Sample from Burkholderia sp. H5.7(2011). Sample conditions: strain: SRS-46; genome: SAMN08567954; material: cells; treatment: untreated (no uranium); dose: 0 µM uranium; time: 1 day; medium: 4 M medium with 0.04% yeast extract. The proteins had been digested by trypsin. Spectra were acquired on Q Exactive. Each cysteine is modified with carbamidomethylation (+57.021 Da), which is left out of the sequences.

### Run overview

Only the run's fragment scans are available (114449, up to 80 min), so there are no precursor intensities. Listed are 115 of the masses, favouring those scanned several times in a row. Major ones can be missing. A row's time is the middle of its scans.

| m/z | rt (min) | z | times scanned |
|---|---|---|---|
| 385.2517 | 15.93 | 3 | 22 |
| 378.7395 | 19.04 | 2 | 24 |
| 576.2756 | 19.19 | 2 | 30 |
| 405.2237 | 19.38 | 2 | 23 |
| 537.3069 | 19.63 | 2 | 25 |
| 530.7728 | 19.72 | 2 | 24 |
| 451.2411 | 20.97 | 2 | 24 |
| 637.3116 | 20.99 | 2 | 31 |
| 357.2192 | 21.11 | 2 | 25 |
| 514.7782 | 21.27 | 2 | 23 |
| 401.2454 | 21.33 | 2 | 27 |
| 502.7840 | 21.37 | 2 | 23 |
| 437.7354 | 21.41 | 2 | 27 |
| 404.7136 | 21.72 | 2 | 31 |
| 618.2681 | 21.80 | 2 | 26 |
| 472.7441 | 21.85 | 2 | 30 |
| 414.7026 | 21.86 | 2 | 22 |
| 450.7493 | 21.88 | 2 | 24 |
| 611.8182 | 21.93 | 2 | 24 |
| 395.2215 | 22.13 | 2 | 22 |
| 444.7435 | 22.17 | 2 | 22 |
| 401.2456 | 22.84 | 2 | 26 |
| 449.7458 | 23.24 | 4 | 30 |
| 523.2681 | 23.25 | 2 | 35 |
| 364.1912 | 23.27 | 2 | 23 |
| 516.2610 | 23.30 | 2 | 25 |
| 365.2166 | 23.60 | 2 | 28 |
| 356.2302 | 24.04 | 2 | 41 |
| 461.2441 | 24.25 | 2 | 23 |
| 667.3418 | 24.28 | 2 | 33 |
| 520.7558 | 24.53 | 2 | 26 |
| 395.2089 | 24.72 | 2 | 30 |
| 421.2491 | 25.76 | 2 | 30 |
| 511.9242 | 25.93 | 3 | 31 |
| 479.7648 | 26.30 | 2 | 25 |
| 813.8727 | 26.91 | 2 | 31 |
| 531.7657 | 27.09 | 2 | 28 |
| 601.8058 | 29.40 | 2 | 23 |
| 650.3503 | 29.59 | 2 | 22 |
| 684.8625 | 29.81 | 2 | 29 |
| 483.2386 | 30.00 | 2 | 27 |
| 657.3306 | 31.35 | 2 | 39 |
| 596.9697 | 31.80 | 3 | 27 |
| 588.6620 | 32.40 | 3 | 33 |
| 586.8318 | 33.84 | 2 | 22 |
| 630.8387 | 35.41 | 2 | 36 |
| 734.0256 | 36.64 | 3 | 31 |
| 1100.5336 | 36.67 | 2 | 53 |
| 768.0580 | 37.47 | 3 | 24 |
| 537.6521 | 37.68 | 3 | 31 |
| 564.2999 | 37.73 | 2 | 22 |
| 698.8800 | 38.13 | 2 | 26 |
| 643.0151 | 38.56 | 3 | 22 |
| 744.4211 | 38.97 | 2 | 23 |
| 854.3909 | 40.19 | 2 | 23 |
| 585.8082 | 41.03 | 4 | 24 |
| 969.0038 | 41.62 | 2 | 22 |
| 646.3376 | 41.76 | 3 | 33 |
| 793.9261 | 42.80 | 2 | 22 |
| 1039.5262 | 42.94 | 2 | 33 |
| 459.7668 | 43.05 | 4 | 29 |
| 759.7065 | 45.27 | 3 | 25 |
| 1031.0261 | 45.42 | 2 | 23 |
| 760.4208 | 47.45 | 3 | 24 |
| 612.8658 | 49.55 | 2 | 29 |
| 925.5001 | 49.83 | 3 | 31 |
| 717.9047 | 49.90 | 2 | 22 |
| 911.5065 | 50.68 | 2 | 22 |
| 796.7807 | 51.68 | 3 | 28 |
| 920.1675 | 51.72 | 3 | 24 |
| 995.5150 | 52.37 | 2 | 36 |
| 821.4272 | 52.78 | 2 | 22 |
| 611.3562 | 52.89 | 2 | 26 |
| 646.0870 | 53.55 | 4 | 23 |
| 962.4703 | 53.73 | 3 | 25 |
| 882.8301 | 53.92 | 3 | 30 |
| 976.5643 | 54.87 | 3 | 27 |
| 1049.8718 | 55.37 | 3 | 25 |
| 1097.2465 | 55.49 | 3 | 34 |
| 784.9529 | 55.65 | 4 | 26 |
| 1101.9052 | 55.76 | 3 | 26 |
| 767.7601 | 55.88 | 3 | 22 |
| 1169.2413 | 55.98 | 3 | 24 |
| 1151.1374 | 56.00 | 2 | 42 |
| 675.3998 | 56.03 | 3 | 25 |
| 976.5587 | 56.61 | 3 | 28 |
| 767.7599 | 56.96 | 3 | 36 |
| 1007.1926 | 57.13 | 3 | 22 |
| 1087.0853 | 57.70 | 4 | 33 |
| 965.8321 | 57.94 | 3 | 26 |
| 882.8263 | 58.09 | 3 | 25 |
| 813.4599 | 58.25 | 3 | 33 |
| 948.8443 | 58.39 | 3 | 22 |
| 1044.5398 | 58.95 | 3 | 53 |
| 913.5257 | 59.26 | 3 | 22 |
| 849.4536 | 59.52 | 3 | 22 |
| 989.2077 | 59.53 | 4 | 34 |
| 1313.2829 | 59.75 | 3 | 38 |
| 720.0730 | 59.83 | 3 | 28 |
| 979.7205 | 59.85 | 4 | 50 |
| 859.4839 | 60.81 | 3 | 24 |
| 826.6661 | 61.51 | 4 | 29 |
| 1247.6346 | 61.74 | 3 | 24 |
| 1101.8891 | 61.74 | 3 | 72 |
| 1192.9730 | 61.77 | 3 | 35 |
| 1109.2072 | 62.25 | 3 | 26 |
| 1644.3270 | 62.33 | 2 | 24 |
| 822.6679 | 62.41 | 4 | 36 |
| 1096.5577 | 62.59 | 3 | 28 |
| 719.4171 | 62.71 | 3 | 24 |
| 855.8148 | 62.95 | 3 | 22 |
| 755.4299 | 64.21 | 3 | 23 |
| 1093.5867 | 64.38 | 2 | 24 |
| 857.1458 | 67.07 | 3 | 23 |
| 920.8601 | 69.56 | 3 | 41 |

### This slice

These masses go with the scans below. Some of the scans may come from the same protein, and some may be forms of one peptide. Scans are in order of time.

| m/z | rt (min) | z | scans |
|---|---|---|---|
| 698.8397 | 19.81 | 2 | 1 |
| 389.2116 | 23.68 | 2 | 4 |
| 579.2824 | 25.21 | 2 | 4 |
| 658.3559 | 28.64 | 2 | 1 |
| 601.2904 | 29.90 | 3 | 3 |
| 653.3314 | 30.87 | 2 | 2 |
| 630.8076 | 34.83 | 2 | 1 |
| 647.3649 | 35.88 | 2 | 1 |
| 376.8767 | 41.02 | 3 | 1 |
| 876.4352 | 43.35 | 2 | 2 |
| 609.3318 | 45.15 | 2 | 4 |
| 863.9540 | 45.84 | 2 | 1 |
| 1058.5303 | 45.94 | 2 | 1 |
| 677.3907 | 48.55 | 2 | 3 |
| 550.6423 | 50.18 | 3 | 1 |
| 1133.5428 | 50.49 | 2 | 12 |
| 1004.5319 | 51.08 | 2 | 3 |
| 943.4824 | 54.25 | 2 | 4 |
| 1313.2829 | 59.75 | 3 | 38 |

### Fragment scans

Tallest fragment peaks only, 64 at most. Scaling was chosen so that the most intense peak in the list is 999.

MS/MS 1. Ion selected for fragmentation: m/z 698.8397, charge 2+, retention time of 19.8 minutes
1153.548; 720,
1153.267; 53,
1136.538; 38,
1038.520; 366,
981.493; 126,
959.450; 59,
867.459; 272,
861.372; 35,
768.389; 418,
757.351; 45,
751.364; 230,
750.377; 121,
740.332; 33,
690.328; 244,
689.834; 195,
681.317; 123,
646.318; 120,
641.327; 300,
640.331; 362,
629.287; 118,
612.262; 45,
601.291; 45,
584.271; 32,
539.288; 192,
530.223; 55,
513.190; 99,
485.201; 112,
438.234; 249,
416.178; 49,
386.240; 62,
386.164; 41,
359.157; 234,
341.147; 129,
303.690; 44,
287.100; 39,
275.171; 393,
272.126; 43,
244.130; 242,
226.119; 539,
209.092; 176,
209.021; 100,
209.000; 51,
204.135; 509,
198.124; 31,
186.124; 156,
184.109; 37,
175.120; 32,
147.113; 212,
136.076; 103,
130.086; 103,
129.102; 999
Suggested sequence: DKDGNVQTTYAGK (near certain, 99%)
Protein: Uncharacterized protein (C5615_17875, A0A2S8IQQ5, Burkholderia cepacia)
Ions assigned: 147.113 is y1; 204.135 is y2; 275.171 is y3; 438.234 is y4; 539.288 is y5; 640.331 is y6; 768.389 is y7; 867.459 is y8; 981.493 is y9; 1038.520 is y10; 1153.548 is y11; 641.327 is y12^2; 244.130 is b2; 359.157 is b3; 416.178 is b4; 530.223 is b5; 629.287 is b6; 757.351 is b7; 959.450 is b9; 129.102 is y1-H2O; 130.086 is y1-NH3; 186.124 is y2-H2O; 750.377 is y7-H2O; 751.364 is y7-NH3; 1136.538 is y11-NH3; 226.119 is b2-H2O; 341.147 is b3-H2O; 513.190 is b5-NH3; 612.262 is b6-NH3; 740.332 is b7-NH3; 601.291 is a6; 689.834 is prec-H2O^2; 690.328 is prec-NH3^2; 287.100 is internal-DGN; 136.076 is Y immonium

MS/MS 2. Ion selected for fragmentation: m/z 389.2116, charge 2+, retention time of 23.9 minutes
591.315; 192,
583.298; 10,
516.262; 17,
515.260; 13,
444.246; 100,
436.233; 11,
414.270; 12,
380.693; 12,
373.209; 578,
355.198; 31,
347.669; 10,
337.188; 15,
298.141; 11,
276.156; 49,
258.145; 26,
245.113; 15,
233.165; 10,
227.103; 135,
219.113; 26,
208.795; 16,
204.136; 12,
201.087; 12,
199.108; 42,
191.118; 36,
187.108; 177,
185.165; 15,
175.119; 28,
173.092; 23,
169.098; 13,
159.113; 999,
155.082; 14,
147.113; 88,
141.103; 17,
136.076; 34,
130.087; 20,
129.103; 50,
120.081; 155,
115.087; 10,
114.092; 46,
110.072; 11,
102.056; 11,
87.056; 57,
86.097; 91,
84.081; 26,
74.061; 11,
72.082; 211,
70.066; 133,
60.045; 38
Suggested sequence: SVFAPEK (near certain, 98%)
Protein: Phasin (DPR02_04505, A0AAQ0FHJ3, Burkholderia cepacia)
Ions assigned: 147.113 is y1; 276.156 is y2; 373.209 is y3; 444.246 is y4; 591.315 is y5; 187.108 is b2; 129.103 is y1-H2O; 130.087 is y1-NH3; 258.145 is y2-H2O; 355.198 is y3-H2O; 169.098 is b2-H2O; 60.045 is a1; 159.113 is a2; 191.118 is internal-FA-CO; 199.108 is internal-PE-CO; 219.113 is internal-FA; 227.103 is internal-PE; 298.141 is internal-APE; 70.066 is P immonium; 72.082 is V immonium; 84.081 is K-NH3 immonium; 102.056 is E immonium; 120.081 is F immonium

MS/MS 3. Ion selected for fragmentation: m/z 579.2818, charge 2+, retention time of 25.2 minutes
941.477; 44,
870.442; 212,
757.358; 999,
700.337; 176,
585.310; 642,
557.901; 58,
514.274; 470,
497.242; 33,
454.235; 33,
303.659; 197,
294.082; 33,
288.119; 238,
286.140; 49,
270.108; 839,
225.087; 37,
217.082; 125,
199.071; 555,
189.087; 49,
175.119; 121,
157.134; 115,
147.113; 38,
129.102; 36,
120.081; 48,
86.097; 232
Suggested sequence: DTALGDAPGGGAR (near certain, 99%)
Protein: a variant or close relative of Type VI secretion system membrane subunit TssM (WI38_32105, A0A102KV39, Burkholderia ubonensis)
Ions assigned: 175.119 is y1; 514.274 is y6; 585.310 is y7; 700.337 is y8; 757.358 is y9; 870.442 is y10; 941.477 is y11; 217.082 is b2; 288.119 is b3; 497.242 is y6-NH3; 199.071 is b2-H2O; 270.108 is b3-H2O; 189.087 is a2; 286.140 is internal-LGD; 86.097 is L/I immonium

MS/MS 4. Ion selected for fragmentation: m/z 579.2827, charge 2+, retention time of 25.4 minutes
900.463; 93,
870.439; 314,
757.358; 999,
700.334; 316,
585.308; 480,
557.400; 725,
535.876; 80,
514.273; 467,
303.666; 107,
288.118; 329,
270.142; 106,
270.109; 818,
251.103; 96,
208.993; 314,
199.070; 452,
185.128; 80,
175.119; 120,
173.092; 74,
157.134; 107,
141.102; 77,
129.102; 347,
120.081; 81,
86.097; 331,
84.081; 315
Same precursor as scan 3 and at about the same time. The peaks in common include scan 3's b3, y1, y6, y7, y8, y9 and y10.
Suggested sequence: DTALGDAPGGGAR (near certain, 99%)
Protein: a variant or close relative of Type VI secretion system membrane subunit TssM (WI38_32105, A0A102KV39, Burkholderia ubonensis)
Ions assigned: 175.119 is y1; 514.273 is y6; 585.308 is y7; 700.334 is y8; 757.358 is y9; 870.439 is y10; 288.118 is b3; 199.070 is b2-H2O; 270.109 is b3-H2O; 157.134 is internal-AL-CO; 173.092 is internal-TA; 185.128 is internal-AL; 86.097 is L/I immonium

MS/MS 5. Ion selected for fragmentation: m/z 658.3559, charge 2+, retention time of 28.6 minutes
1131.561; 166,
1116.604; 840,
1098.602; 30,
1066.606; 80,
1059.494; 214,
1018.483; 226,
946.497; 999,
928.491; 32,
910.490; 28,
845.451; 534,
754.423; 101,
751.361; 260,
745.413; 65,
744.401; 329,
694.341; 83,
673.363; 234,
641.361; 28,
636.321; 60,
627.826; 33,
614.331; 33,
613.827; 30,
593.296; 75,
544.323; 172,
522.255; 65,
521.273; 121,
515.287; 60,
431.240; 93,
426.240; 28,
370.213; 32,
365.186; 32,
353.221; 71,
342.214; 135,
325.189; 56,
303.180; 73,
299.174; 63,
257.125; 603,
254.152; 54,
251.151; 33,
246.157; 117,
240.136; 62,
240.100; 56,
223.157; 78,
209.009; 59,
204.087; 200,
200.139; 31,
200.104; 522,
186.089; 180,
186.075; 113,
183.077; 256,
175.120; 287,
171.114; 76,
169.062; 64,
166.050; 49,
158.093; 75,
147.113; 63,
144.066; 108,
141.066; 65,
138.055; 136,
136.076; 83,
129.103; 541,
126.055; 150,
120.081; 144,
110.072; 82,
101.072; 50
Suggested sequence: AQGLTTAELQQR (near certain, 99%)
Protein: Sugar transporter (DF015_10305, A0AB74DE82, Burkholderia ubonensis)
Ions assigned: 175.120 is y1; 303.180 is y2; 431.240 is y3; 544.323 is y4; 673.363 is y5; 744.401 is y6; 845.451 is y7; 946.497 is y8; 1116.604 is y10; 200.104 is b2; 257.125 is b3; 370.213 is b4; 158.093 is y1-NH3; 928.491 is y8-H2O; 1098.602 is y10-H2O; 613.827 is y11-H2O^2; 183.077 is b2-NH3; 240.100 is b3-NH3; 342.214 is a4; 171.114 is internal-GL; 186.089 is internal-QG; 299.174 is internal-QGL; 101.072 is Q immonium; 614.331 is y11-H2O^2 13C

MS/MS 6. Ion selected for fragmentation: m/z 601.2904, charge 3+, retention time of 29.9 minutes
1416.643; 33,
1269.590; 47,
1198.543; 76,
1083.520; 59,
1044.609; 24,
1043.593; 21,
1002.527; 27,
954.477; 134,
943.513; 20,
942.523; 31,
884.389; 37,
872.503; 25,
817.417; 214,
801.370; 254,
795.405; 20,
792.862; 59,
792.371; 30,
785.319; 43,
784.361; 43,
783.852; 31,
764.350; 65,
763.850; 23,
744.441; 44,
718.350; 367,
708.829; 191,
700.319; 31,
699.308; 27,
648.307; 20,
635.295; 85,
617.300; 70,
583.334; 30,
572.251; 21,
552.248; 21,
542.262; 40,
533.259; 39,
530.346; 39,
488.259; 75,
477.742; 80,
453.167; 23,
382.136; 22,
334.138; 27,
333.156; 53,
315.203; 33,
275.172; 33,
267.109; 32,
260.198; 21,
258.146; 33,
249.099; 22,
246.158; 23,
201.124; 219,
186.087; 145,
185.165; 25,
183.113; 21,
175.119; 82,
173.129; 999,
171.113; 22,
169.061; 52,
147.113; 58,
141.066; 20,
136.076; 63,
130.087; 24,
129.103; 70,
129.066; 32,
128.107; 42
Suggested sequence: SLGQFADEHVTENQAR (near certain, 99%)
Protein: Uncharacterized protein (C5615_17875, A0A2S8IQQ5, Burkholderia cepacia)
Ions assigned: 175.119 is y1; 246.158 is y2; 488.259 is y4; 617.300 is y5; 718.350 is y6; 817.417 is y7; 954.477 is y8; 477.742 is y8^2; 1083.520 is y9; 542.262 is y9^2; 1198.543 is y10; 1269.590 is y11; 635.295 is y11^2; 1416.643 is y12; 708.829 is y12^2; 801.370 is y14^2; 201.124 is b2; 258.146 is b3; 533.259 is y9-H2O^2; 700.319 is y12-NH3^2; 763.850 is y13-H2O^2; 764.350 is y13-NH3^2; 792.371 is y14-H2O^2; 792.862 is y14-NH3^2; 183.113 is b2-H2O; 173.129 is a2; 171.113 is internal-LG; 186.087 is internal-GQ; 249.099 is internal-EH-H2O; 267.109 is internal-EH; 333.156 is internal-GQF; 334.138 is internal-FAD; 382.136 is internal-DEH

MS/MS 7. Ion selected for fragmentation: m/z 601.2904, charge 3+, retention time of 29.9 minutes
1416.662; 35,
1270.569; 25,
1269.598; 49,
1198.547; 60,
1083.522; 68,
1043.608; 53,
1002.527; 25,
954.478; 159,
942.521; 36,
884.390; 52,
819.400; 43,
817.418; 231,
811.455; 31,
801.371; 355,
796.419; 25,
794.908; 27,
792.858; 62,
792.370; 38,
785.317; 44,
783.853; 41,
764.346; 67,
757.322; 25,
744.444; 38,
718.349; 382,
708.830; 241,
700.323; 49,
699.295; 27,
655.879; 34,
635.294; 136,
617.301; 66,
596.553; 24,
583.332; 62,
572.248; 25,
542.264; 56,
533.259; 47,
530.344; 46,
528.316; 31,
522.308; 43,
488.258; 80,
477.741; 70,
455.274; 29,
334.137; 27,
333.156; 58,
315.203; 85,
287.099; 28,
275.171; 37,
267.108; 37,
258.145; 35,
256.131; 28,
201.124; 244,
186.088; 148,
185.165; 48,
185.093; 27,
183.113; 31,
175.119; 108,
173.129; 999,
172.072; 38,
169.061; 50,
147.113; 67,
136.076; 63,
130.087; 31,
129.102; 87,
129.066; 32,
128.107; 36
Same precursor as scan 6 and at about the same time. Recurring here: scan 6's y8^2, y9, y9^2, y10, y11^2, y12, y12^2 and y14^2.
Suggested sequence: SLGQFADEHVTENQAR (near certain, 99%)
Protein: Uncharacterized protein (C5615_17875, A0A2S8IQQ5, Burkholderia cepacia)
Ions assigned: 175.119 is y1; 488.258 is y4; 617.301 is y5; 718.349 is y6; 817.418 is y7; 954.478 is y8; 477.741 is y8^2; 1083.522 is y9; 542.264 is y9^2; 1198.547 is y10; 635.294 is y11^2; 1416.662 is y12; 708.830 is y12^2; 801.371 is y14^2; 201.124 is b2; 258.145 is b3; 533.259 is y9-H2O^2; 700.323 is y12-NH3^2; 764.346 is y13-NH3^2; 792.370 is y14-H2O^2; 792.858 is y14-NH3^2; 183.113 is b2-H2O; 173.129 is a2; 186.088 is internal-GQ; 267.108 is internal-EH; 333.156 is internal-GQF

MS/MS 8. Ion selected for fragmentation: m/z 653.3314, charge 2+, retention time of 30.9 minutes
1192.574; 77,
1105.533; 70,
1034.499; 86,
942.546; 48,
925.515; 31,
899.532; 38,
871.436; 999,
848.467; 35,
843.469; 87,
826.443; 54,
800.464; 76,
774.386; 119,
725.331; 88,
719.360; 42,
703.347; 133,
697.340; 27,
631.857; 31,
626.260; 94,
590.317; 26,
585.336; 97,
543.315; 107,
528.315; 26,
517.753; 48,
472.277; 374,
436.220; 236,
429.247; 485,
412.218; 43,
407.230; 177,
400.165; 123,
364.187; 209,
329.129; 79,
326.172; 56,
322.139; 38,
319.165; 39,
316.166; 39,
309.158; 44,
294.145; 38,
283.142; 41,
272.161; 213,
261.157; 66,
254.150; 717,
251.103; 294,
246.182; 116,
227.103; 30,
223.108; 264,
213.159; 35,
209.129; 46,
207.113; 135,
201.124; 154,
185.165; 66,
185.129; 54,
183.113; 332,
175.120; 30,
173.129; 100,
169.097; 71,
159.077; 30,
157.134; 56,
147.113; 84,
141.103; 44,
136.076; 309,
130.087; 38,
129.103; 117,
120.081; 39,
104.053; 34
Suggested sequence: ISAYPACAPEVK (near certain, 99%)
Protein: DJ-1/PfpI domain-containing protein (Q45084, Burkholderia cepacia)
Ions assigned: 147.113 is y1; 246.182 is y2; 472.277 is y4; 543.315 is y5; 703.347 is y6; 774.386 is y7; 871.436 is y8; 436.220 is y8^2; 1034.499 is y9; 517.753 is y9^2; 1105.533 is y10; 1192.574 is y11; 201.124 is b2; 272.161 is b3; 129.103 is y1-H2O; 130.087 is y1-NH3; 183.113 is b2-H2O; 254.150 is b3-H2O; 173.129 is a2; 141.103 is internal-PA-CO; 159.077 is internal-SA; 169.097 is internal-PA; 227.103 is internal-PE; 322.139 is internal-SAY; 326.172 is internal-PEV; 329.129 is internal-PAC; 400.165 is internal-PACA; 626.260 is internal-PACAPE; 136.076 is Y immonium

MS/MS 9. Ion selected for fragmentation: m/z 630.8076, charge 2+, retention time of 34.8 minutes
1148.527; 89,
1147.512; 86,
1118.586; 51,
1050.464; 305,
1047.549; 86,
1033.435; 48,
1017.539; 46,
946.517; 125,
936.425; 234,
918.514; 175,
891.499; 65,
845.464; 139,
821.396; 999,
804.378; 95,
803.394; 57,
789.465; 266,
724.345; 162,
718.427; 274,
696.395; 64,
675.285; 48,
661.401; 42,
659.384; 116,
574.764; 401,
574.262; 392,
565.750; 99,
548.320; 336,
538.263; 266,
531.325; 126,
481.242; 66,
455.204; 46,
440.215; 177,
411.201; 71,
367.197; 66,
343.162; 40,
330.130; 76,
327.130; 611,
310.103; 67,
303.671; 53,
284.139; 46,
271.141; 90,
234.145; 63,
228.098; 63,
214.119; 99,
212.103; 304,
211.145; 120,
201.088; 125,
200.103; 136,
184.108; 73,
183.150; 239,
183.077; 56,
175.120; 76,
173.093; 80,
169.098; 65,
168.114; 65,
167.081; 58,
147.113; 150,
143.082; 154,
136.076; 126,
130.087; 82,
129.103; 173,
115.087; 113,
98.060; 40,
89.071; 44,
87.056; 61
Suggested sequence: LPNDPWGNGYK (near certain, 99%)
Protein: Type II secretion system core protein G (gspG, A0AB74D3A6, Burkholderia ubonensis)
Ions assigned: 147.113 is y1; 367.197 is y3; 481.242 is y4; 538.263 is y5; 724.345 is y6; 821.396 is y7; 411.201 is y7^2; 936.425 is y8; 1050.464 is y9; 1147.512 is y10; 574.262 is y10^2; 211.145 is b2; 440.215 is b4; 129.103 is y1-H2O; 130.087 is y1-NH3; 804.378 is y7-NH3; 1033.435 is y9-NH3; 565.750 is y10-NH3^2; 183.150 is a2; 184.108 is internal-PN-CO; 212.103 is internal-PN; 284.139 is internal-PW; 327.130 is internal-PND; 455.204 is internal-PWGN; 675.285 is internal-PWGNGY; 87.056 is N immonium; 136.076 is Y immonium; 574.764 is y10^2 13C
Probable co-eluting peptide: AAAEEAGLPLYR, charge 2, m/z 630.84; its peaks: 143.082 is b2; 175.120 is y1; 214.119 is b3; 343.162 is b4; 548.320 is y4; 661.401 is y5; 718.427 is y6; 789.465 is y7; 1047.549 is y9; 1118.586 is y10

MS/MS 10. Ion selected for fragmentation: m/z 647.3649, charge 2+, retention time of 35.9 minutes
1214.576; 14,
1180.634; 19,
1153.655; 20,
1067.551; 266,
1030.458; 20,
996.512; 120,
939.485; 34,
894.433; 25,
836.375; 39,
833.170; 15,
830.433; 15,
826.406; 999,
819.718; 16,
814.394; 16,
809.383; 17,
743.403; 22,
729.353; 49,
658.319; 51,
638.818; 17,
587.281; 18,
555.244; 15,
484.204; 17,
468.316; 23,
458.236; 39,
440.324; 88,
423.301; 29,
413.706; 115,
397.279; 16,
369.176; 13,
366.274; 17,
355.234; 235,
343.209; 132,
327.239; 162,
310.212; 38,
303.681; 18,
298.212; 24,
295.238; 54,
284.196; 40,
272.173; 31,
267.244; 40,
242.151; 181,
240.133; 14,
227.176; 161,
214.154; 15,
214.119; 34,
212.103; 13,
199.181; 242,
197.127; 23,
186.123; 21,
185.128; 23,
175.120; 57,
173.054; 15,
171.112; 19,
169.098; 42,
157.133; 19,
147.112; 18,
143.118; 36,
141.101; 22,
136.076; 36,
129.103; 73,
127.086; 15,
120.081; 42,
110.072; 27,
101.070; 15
Suggested sequence: ILAGLPAADAEPR (near certain, 98%)
Protein: Anti-sigma factor (WT26_13020, A0A1B4PSC9, Burkholderia cepacia)
Ions assigned: 175.120 is y1; 272.173 is y2; 587.281 is y5; 658.319 is y6; 729.353 is y7; 826.406 is y8; 413.706 is y8^2; 939.485 is y9; 996.512 is y10; 1067.551 is y11; 1180.634 is y12; 227.176 is b2; 298.212 is b3; 355.234 is b4; 468.316 is b5; 809.383 is y8-NH3; 199.181 is a2; 327.239 is a4; 440.324 is a5; 141.101 is internal-PA-CO; 143.118 is internal-GL-CO; 157.133 is internal-LA-CO; 169.098 is internal-PA; 171.112 is internal-GL; 185.128 is internal-LA; 240.133 is internal-PAA; 242.151 is internal-LAG; 555.244 is internal-PAADAE

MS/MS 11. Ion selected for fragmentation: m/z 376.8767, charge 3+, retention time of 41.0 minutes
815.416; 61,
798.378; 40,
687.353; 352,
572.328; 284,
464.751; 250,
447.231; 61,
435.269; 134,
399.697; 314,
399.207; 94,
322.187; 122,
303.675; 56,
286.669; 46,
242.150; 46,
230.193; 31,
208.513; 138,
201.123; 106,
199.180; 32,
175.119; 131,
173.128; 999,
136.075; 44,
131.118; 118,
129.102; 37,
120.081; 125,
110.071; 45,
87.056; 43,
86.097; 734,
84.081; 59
Suggested sequence: SLLQDHIFR (near certain, 99%)
Protein: Type VI secretion system membrane subunit TssM (WI38_32105, A0A102KV39, Burkholderia ubonensis)
Ions assigned: 175.119 is y1; 322.187 is y2; 435.269 is y3; 572.328 is y4; 286.669 is y4^2; 687.353 is y5; 815.416 is y6; 464.751 is y7^2; 201.123 is b2; 798.378 is y6-NH3; 399.207 is y6-H2O^2; 399.697 is y6-NH3^2; 173.128 is a2; 242.150 is internal-LQ; 86.097 is L/I immonium; 110.071 is H immonium; 120.081 is F immonium

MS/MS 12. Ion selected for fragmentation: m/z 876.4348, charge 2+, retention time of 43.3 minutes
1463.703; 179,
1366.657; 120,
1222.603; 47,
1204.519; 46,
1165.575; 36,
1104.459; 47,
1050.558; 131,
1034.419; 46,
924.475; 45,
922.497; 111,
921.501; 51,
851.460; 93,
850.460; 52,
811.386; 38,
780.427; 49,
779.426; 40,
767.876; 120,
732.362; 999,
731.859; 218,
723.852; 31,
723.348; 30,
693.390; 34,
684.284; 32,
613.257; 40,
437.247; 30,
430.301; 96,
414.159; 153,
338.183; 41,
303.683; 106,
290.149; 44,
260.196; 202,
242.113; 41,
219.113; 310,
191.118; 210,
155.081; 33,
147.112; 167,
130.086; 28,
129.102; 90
Suggested sequence: AFAPGSGDQAASFDAVLK (very likely, 90%)
Protein: a variant or close relative of Type VI secretion system membrane subunit TssM (WI38_32105, A0A102KV39, Burkholderia ubonensis)
Ions assigned: 147.112 is y1; 260.196 is y2; 430.301 is y4; 779.426 is y7; 850.460 is y8; 921.501 is y9; 731.859 is y15^2; 219.113 is b2; 290.149 is b3; 129.102 is y1-H2O; 130.086 is y1-NH3; 723.348 is y15-NH3^2; 191.118 is a2; 242.113 is internal-PGS; 414.159 is internal-PGSGD; 723.852 is y15-NH3^2 13C

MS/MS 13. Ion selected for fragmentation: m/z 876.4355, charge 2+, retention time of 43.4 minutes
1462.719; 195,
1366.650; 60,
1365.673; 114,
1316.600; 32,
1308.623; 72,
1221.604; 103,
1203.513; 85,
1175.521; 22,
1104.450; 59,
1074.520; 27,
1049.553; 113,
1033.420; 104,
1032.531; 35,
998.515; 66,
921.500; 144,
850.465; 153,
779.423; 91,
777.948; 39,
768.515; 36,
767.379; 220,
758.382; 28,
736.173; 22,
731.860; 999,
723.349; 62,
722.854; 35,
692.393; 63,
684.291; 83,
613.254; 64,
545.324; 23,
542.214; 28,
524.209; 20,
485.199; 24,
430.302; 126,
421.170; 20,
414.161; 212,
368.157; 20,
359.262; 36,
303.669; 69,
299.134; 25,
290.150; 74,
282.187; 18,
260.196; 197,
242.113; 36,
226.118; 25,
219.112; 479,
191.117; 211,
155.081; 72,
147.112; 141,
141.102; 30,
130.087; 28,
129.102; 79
The same precursor as scan 12 and at about the same time. Shared peaks include scan 12's b3, y1, y2, y4, y7, y8, y9 and y15^2.
Suggested sequence: AFAPGSGDQAASFDAVLK (near certain, 99%)
Protein: a variant or close relative of Type VI secretion system membrane subunit TssM (WI38_32105, A0A102KV39, Burkholderia ubonensis)
Ions assigned: 147.112 is y1; 260.196 is y2; 359.262 is y3; 430.302 is y4; 545.324 is y5; 692.393 is y6; 779.423 is y7; 850.465 is y8; 921.500 is y9; 1049.553 is y10; 1221.604 is y12; 1308.623 is y13; 1365.673 is y14; 1462.719 is y15; 731.860 is y15^2; 767.379 is y16^2; 219.112 is b2; 290.150 is b3; 129.102 is y1-H2O; 130.087 is y1-NH3; 1032.531 is y10-NH3; 722.854 is y15-H2O^2; 723.349 is y15-NH3^2; 758.382 is y16-H2O^2; 191.117 is a2; 155.081 is internal-PG; 226.118 is internal-APG; 242.113 is internal-PGS; 299.134 is internal-PGSG; 414.161 is internal-PGSGD; 421.170 is internal-ASFD

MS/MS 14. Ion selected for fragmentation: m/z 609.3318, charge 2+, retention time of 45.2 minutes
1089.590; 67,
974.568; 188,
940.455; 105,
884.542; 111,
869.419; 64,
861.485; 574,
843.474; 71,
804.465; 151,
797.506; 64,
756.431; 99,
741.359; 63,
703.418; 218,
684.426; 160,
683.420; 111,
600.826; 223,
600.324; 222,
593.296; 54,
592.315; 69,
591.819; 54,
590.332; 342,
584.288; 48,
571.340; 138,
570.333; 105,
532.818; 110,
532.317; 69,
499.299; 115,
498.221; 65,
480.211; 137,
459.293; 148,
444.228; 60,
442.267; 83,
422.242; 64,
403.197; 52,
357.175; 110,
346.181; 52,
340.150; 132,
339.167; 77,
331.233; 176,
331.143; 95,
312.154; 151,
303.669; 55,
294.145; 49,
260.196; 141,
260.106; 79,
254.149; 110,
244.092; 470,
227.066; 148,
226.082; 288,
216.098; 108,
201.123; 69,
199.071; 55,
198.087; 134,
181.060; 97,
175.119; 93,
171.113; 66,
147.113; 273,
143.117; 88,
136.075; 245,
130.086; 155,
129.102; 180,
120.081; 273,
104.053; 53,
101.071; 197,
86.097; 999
Suggested sequence: QDIGTIMQALK (near certain, 99%)
Protein: Type II secretion system core protein G (gspG, A0AB74D3A6, Burkholderia ubonensis)
Ions assigned: 147.113 is y1; 260.196 is y2; 331.233 is y3; 459.293 is y4; 590.332 is y5; 703.418 is y6; 804.465 is y7; 861.485 is y8; 974.568 is y9; 1089.590 is y10; 244.092 is b2; 357.175 is b3; 129.102 is y1-H2O; 130.086 is y1-NH3; 442.267 is y4-NH3; 843.474 is y8-H2O; 422.242 is y8-H2O^2; 226.082 is b2-H2O; 227.066 is b2-NH3; 339.167 is b3-H2O; 340.150 is b3-NH3; 498.221 is b5-NH3; 741.359 is b7-H2O; 869.419 is b8-H2O; 940.455 is b9-H2O; 101.071 is a1; 216.098 is a2; 600.324 is prec-H2O^2; 143.117 is internal-IG-CO; 171.113 is internal-IG; 260.106 is internal-MQ; 331.143 is internal-MQA; 346.181 is internal-TIM; 444.228 is internal-IMQA; 86.097 is L/I immonium; 104.053 is M immonium; 600.826 is prec-H2O^2 13C

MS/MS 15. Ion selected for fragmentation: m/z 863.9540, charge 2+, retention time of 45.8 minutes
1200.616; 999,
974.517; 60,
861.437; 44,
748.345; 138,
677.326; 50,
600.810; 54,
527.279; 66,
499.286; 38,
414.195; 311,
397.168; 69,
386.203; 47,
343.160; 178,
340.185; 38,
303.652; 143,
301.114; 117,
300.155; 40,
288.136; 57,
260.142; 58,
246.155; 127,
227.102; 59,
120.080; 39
Suggested sequence: LNDALPELLASQTDAR (near certain, 99%)
Protein: Type VI secretion system membrane subunit TssM (WI38_32105, A0A102KV39, Burkholderia ubonensis)
Ions assigned: 246.155 is y2; 677.326 is y6; 748.345 is y7; 861.437 is y8; 974.517 is y9; 1200.616 is y11; 600.810 is y11^2; 343.160 is b3; 414.195 is b4; 527.279 is b5; 397.168 is b4-NH3; 386.203 is a4; 499.286 is a5; 227.102 is internal-PE; 300.155 is internal-DAL; 301.114 is internal-NDA; 340.185 is internal-LPE

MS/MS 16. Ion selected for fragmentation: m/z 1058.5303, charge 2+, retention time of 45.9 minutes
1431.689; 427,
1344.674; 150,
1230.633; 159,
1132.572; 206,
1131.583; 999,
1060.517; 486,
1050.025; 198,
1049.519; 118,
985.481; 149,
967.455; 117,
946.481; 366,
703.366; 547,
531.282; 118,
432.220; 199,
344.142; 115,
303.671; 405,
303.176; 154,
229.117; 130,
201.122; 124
Suggested sequence: EVLDDLSNVANGSVATVEQR (very likely, 90%)
Protein: Type VI secretion system membrane subunit TssM (WI38_32105, A0A102KV39, Burkholderia ubonensis)
Ions assigned: 303.176 is y2; 432.220 is y3; 531.282 is y4; 703.366 is y6; 946.481 is y9; 1060.517 is y10; 1131.583 is y11; 1230.633 is y12; 1344.674 is y13; 1431.689 is y14; 229.117 is b2; 985.481 is b9; 967.455 is b9-H2O; 201.122 is a2; 1049.519 is prec-H2O^2; 1050.025 is prec-NH3^2; 344.142 is internal-LDD

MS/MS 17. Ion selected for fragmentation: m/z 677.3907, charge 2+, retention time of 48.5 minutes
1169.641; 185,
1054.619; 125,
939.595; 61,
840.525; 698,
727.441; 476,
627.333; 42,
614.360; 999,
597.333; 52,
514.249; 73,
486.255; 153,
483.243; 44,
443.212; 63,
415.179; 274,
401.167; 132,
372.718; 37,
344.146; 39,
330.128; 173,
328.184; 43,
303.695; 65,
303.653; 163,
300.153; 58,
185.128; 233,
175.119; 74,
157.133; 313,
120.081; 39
Suggested sequence: ALDDVLLPIAASR (near certain, 99%)
Protein: Type VI secretion system membrane subunit TssM (WI38_32105, A0A102KV39, Burkholderia ubonensis)
Ions assigned: 175.119 is y1; 614.360 is y6; 727.441 is y7; 840.525 is y8; 939.595 is y9; 1054.619 is y10; 1169.641 is y11; 185.128 is b2; 300.153 is b3; 415.179 is b4; 514.249 is b5; 627.333 is b6; 597.333 is y6-NH3; 157.133 is a2; 486.255 is a5; 328.184 is internal-DVL; 330.128 is internal-DDV; 344.146 is internal-LDD; 443.212 is internal-LDDV

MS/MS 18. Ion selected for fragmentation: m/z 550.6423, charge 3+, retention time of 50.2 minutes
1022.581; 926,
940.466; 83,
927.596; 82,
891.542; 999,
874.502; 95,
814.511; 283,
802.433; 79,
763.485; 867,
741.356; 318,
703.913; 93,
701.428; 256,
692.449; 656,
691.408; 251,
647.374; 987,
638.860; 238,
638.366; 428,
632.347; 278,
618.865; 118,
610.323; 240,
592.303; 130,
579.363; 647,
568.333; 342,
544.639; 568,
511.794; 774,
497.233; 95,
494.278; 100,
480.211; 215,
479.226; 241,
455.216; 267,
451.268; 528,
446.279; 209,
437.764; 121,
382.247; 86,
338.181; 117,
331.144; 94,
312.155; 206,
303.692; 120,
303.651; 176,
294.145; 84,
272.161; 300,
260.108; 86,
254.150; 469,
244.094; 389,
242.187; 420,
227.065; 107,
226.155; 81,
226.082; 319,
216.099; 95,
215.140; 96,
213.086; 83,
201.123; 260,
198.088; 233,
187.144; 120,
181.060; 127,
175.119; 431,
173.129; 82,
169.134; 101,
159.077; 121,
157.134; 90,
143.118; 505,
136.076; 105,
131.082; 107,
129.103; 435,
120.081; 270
Relative to scan 14, the neutral mass is about 432.26 Da heavier. Recurring here: that scan's b2. Shifted by that mass: that scan's y1 to 579.363 (y4 here), y2 to 692.449 (y5 here), y3 to 763.485 (y6 here), y4 to 891.542 (y7 here), y5 to 1022.581 (y8 here).
Suggested sequence: QDIGTIMQALKLYR (near certain, 99%)
Protein: Type II secretion system core protein G (gspG, A0AB74D3A6, Burkholderia ubonensis)
Ions assigned: 175.119 is y1; 338.181 is y2; 451.268 is y3; 579.363 is y4; 692.449 is y5; 763.485 is y6; 382.247 is y6^2; 891.542 is y7; 446.279 is y7^2; 1022.581 is y8; 511.794 is y8^2; 568.333 is y9^2; 618.865 is y10^2; 647.374 is y11^2; 703.913 is y12^2; 244.094 is b2; 874.502 is y7-NH3; 437.764 is y7-NH3^2; 638.366 is y11-H2O^2; 638.860 is y11-NH3^2; 226.082 is b2-H2O; 227.065 is b2-NH3; 497.233 is b5-H2O; 610.323 is b6-H2O; 741.356 is b7-H2O; 940.466 is b9-H2O; 216.099 is a2; 544.639 is prec-H2O^3; 131.082 is internal-GT-CO; 159.077 is internal-GT; 187.144 is internal-TI-CO; 215.140 is internal-TI; 242.187 is internal-LK; 254.150 is internal-IGT-H2O; 260.108 is internal-MQ; 272.161 is internal-IGT; 331.144 is internal-MQA; 136.076 is Y immonium

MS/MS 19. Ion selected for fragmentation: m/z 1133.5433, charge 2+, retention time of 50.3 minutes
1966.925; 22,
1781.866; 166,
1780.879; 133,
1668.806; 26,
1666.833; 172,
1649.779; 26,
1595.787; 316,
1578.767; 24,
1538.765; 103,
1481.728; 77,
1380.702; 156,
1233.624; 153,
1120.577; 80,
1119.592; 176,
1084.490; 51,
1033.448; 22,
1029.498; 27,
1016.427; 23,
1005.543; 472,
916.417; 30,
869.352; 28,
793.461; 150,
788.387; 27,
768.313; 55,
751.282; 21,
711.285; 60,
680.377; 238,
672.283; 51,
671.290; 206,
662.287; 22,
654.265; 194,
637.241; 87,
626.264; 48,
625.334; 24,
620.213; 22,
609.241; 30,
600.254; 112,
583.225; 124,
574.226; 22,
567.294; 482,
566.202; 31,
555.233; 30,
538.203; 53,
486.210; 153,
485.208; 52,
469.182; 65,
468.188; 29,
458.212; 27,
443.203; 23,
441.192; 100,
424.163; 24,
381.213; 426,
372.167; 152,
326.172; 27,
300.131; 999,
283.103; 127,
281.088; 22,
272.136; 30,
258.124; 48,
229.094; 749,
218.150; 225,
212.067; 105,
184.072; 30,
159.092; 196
Suggested sequence: none found

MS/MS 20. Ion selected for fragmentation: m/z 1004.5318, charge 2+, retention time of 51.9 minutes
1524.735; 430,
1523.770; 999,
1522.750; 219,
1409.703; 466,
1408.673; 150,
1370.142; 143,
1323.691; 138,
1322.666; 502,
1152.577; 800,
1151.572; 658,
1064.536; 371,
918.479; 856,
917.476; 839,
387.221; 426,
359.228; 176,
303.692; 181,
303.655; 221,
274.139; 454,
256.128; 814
Suggested sequence: TTALVNSGLSFPLAEQFGR (very likely, 90%)
Protein: Type VI secretion system membrane subunit TssM (WI38_32105, A0A102KV39, Burkholderia ubonensis)
Ions assigned: 917.476 is y8; 1064.536 is y9; 1151.572 is y10; 1522.750 is y14; 274.139 is b3; 387.221 is b4; 256.128 is b3-H2O; 359.228 is a4; 918.479 is y8 13C; 1152.577 is y10 13C

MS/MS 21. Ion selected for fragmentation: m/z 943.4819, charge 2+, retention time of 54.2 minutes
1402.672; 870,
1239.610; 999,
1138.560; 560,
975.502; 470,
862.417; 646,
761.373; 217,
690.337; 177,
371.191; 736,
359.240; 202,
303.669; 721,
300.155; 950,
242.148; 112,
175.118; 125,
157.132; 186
Suggested sequence: AIDALYTYLTATDDALR (near certain, 99%)
Protein: Type VI secretion system membrane subunit TssM (WI38_32105, A0A102KV39, Burkholderia ubonensis)
Ions assigned: 175.118 is y1; 359.240 is y3; 690.337 is y6; 761.373 is y7; 862.417 is y8; 975.502 is y9; 1138.560 is y10; 1239.610 is y11; 1402.672 is y12; 300.155 is b3; 371.191 is b4; 157.132 is a2

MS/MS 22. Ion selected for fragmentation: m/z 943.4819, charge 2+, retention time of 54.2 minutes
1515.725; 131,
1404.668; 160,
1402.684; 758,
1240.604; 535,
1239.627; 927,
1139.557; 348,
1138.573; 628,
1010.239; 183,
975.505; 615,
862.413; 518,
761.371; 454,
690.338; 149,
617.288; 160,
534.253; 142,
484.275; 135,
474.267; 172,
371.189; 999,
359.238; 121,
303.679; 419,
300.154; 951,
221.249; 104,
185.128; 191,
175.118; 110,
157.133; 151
Same precursor as scan 21 and at about the same time. Recurring here: scan 21's y3, y6, y7, y8, y9, y10, y11 and y12.
Suggested sequence: AIDALYTYLTATDDALR (near certain, 99%)
Protein: Type VI secretion system membrane subunit TssM (WI38_32105, A0A102KV39, Burkholderia ubonensis)
Ions assigned: 175.118 is y1; 359.238 is y3; 474.267 is y4; 690.338 is y6; 761.371 is y7; 862.413 is y8; 975.505 is y9; 1138.573 is y10; 1239.627 is y11; 1402.684 is y12; 185.128 is b2; 300.154 is b3; 371.189 is b4; 484.275 is b5; 157.133 is a2

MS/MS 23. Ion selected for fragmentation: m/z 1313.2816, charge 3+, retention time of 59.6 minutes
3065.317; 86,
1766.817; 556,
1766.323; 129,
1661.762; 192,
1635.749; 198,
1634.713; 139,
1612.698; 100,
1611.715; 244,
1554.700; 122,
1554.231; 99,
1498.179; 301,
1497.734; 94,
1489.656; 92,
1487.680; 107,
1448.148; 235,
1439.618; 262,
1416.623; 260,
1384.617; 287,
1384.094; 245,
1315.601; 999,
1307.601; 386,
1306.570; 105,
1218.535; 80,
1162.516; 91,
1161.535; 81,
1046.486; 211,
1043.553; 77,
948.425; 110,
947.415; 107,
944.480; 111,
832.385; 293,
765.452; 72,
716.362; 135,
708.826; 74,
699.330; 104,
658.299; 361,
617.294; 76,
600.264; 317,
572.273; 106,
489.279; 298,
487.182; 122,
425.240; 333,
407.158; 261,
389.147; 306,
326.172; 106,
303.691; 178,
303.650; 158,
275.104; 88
Suggested sequence: no confident match

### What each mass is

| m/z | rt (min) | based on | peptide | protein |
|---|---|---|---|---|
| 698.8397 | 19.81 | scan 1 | DKDGNVQTTYAGK | Uncharacterized protein (A0A2S8IQQ5) |
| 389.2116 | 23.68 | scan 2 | SVFAPEK | Phasin (A0AAQ0FHJ3) |
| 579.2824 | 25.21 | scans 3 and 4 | DTALGDAPGGGAR | a variant or close relative of Type VI secretion system membrane subunit TssM (A0A102KV39) |
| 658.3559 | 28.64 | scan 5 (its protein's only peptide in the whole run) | AQGLTTAELQQR | Sugar transporter (A0AB74DE82) (rests on one peptide) |
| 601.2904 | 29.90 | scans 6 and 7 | SLGQFADEHVTENQAR | Uncharacterized protein (A0A2S8IQQ5) |
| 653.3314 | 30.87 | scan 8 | ISAYPACAPEVK | DJ-1/PfpI domain-containing protein (Q45084) |
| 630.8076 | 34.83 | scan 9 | LPNDPWGNGYK | gspG |
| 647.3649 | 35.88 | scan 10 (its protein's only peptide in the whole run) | ILAGLPAADAEPR | Anti-sigma factor (A0A1B4PSC9) (rests on one peptide) |
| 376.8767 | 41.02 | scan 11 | SLLQDHIFR | Type VI secretion system membrane subunit TssM (A0A102KV39) |
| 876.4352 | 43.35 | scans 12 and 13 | AFAPGSGDQAASFDAVLK | a variant or close relative of Type VI secretion system membrane subunit TssM (A0A102KV39) |
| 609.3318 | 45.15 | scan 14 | QDIGTIMQALK | gspG |
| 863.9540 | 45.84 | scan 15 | LNDALPELLASQTDAR | Type VI secretion system membrane subunit TssM (A0A102KV39) |
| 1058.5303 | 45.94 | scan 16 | EVLDDLSNVANGSVATVEQR | Type VI secretion system membrane subunit TssM (A0A102KV39) |
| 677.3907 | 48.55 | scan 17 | ALDDVLLPIAASR | Type VI secretion system membrane subunit TssM (A0A102KV39) |
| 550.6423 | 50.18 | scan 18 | QDIGTIMQALKLYR | gspG |
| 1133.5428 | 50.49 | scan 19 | no label | - |
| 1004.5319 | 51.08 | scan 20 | TTALVNSGLSFPLAEQFGR | Type VI secretion system membrane subunit TssM (A0A102KV39) |
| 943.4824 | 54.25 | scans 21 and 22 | AIDALYTYLTATDDALR | Type VI secretion system membrane subunit TssM (A0A102KV39) |
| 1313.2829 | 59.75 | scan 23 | no label | - |

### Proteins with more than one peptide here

- Scans 1, 6 and 7: 2 peptides of Uncharacterized protein (C5615_17875, A0A2S8IQQ5, Burkholderia cepacia). These scans cover residues 150-165 and 291-303 of its 435 residues.
- Scans 3, 4, 11, 12, 13, 15, 16, 17, 20, 21 and 22: 8 peptides of Type VI secretion system membrane subunit TssM (WI38_32105, A0A102KV39, Burkholderia ubonensis) or of its close relatives.
- Scans 9, 14 and 18: 3 peptides of Type II secretion system core protein G (gspG, A0AB74D3A6, Burkholderia ubonensis). These scans cover residues 55-68 and 106-116 of its 150 residues.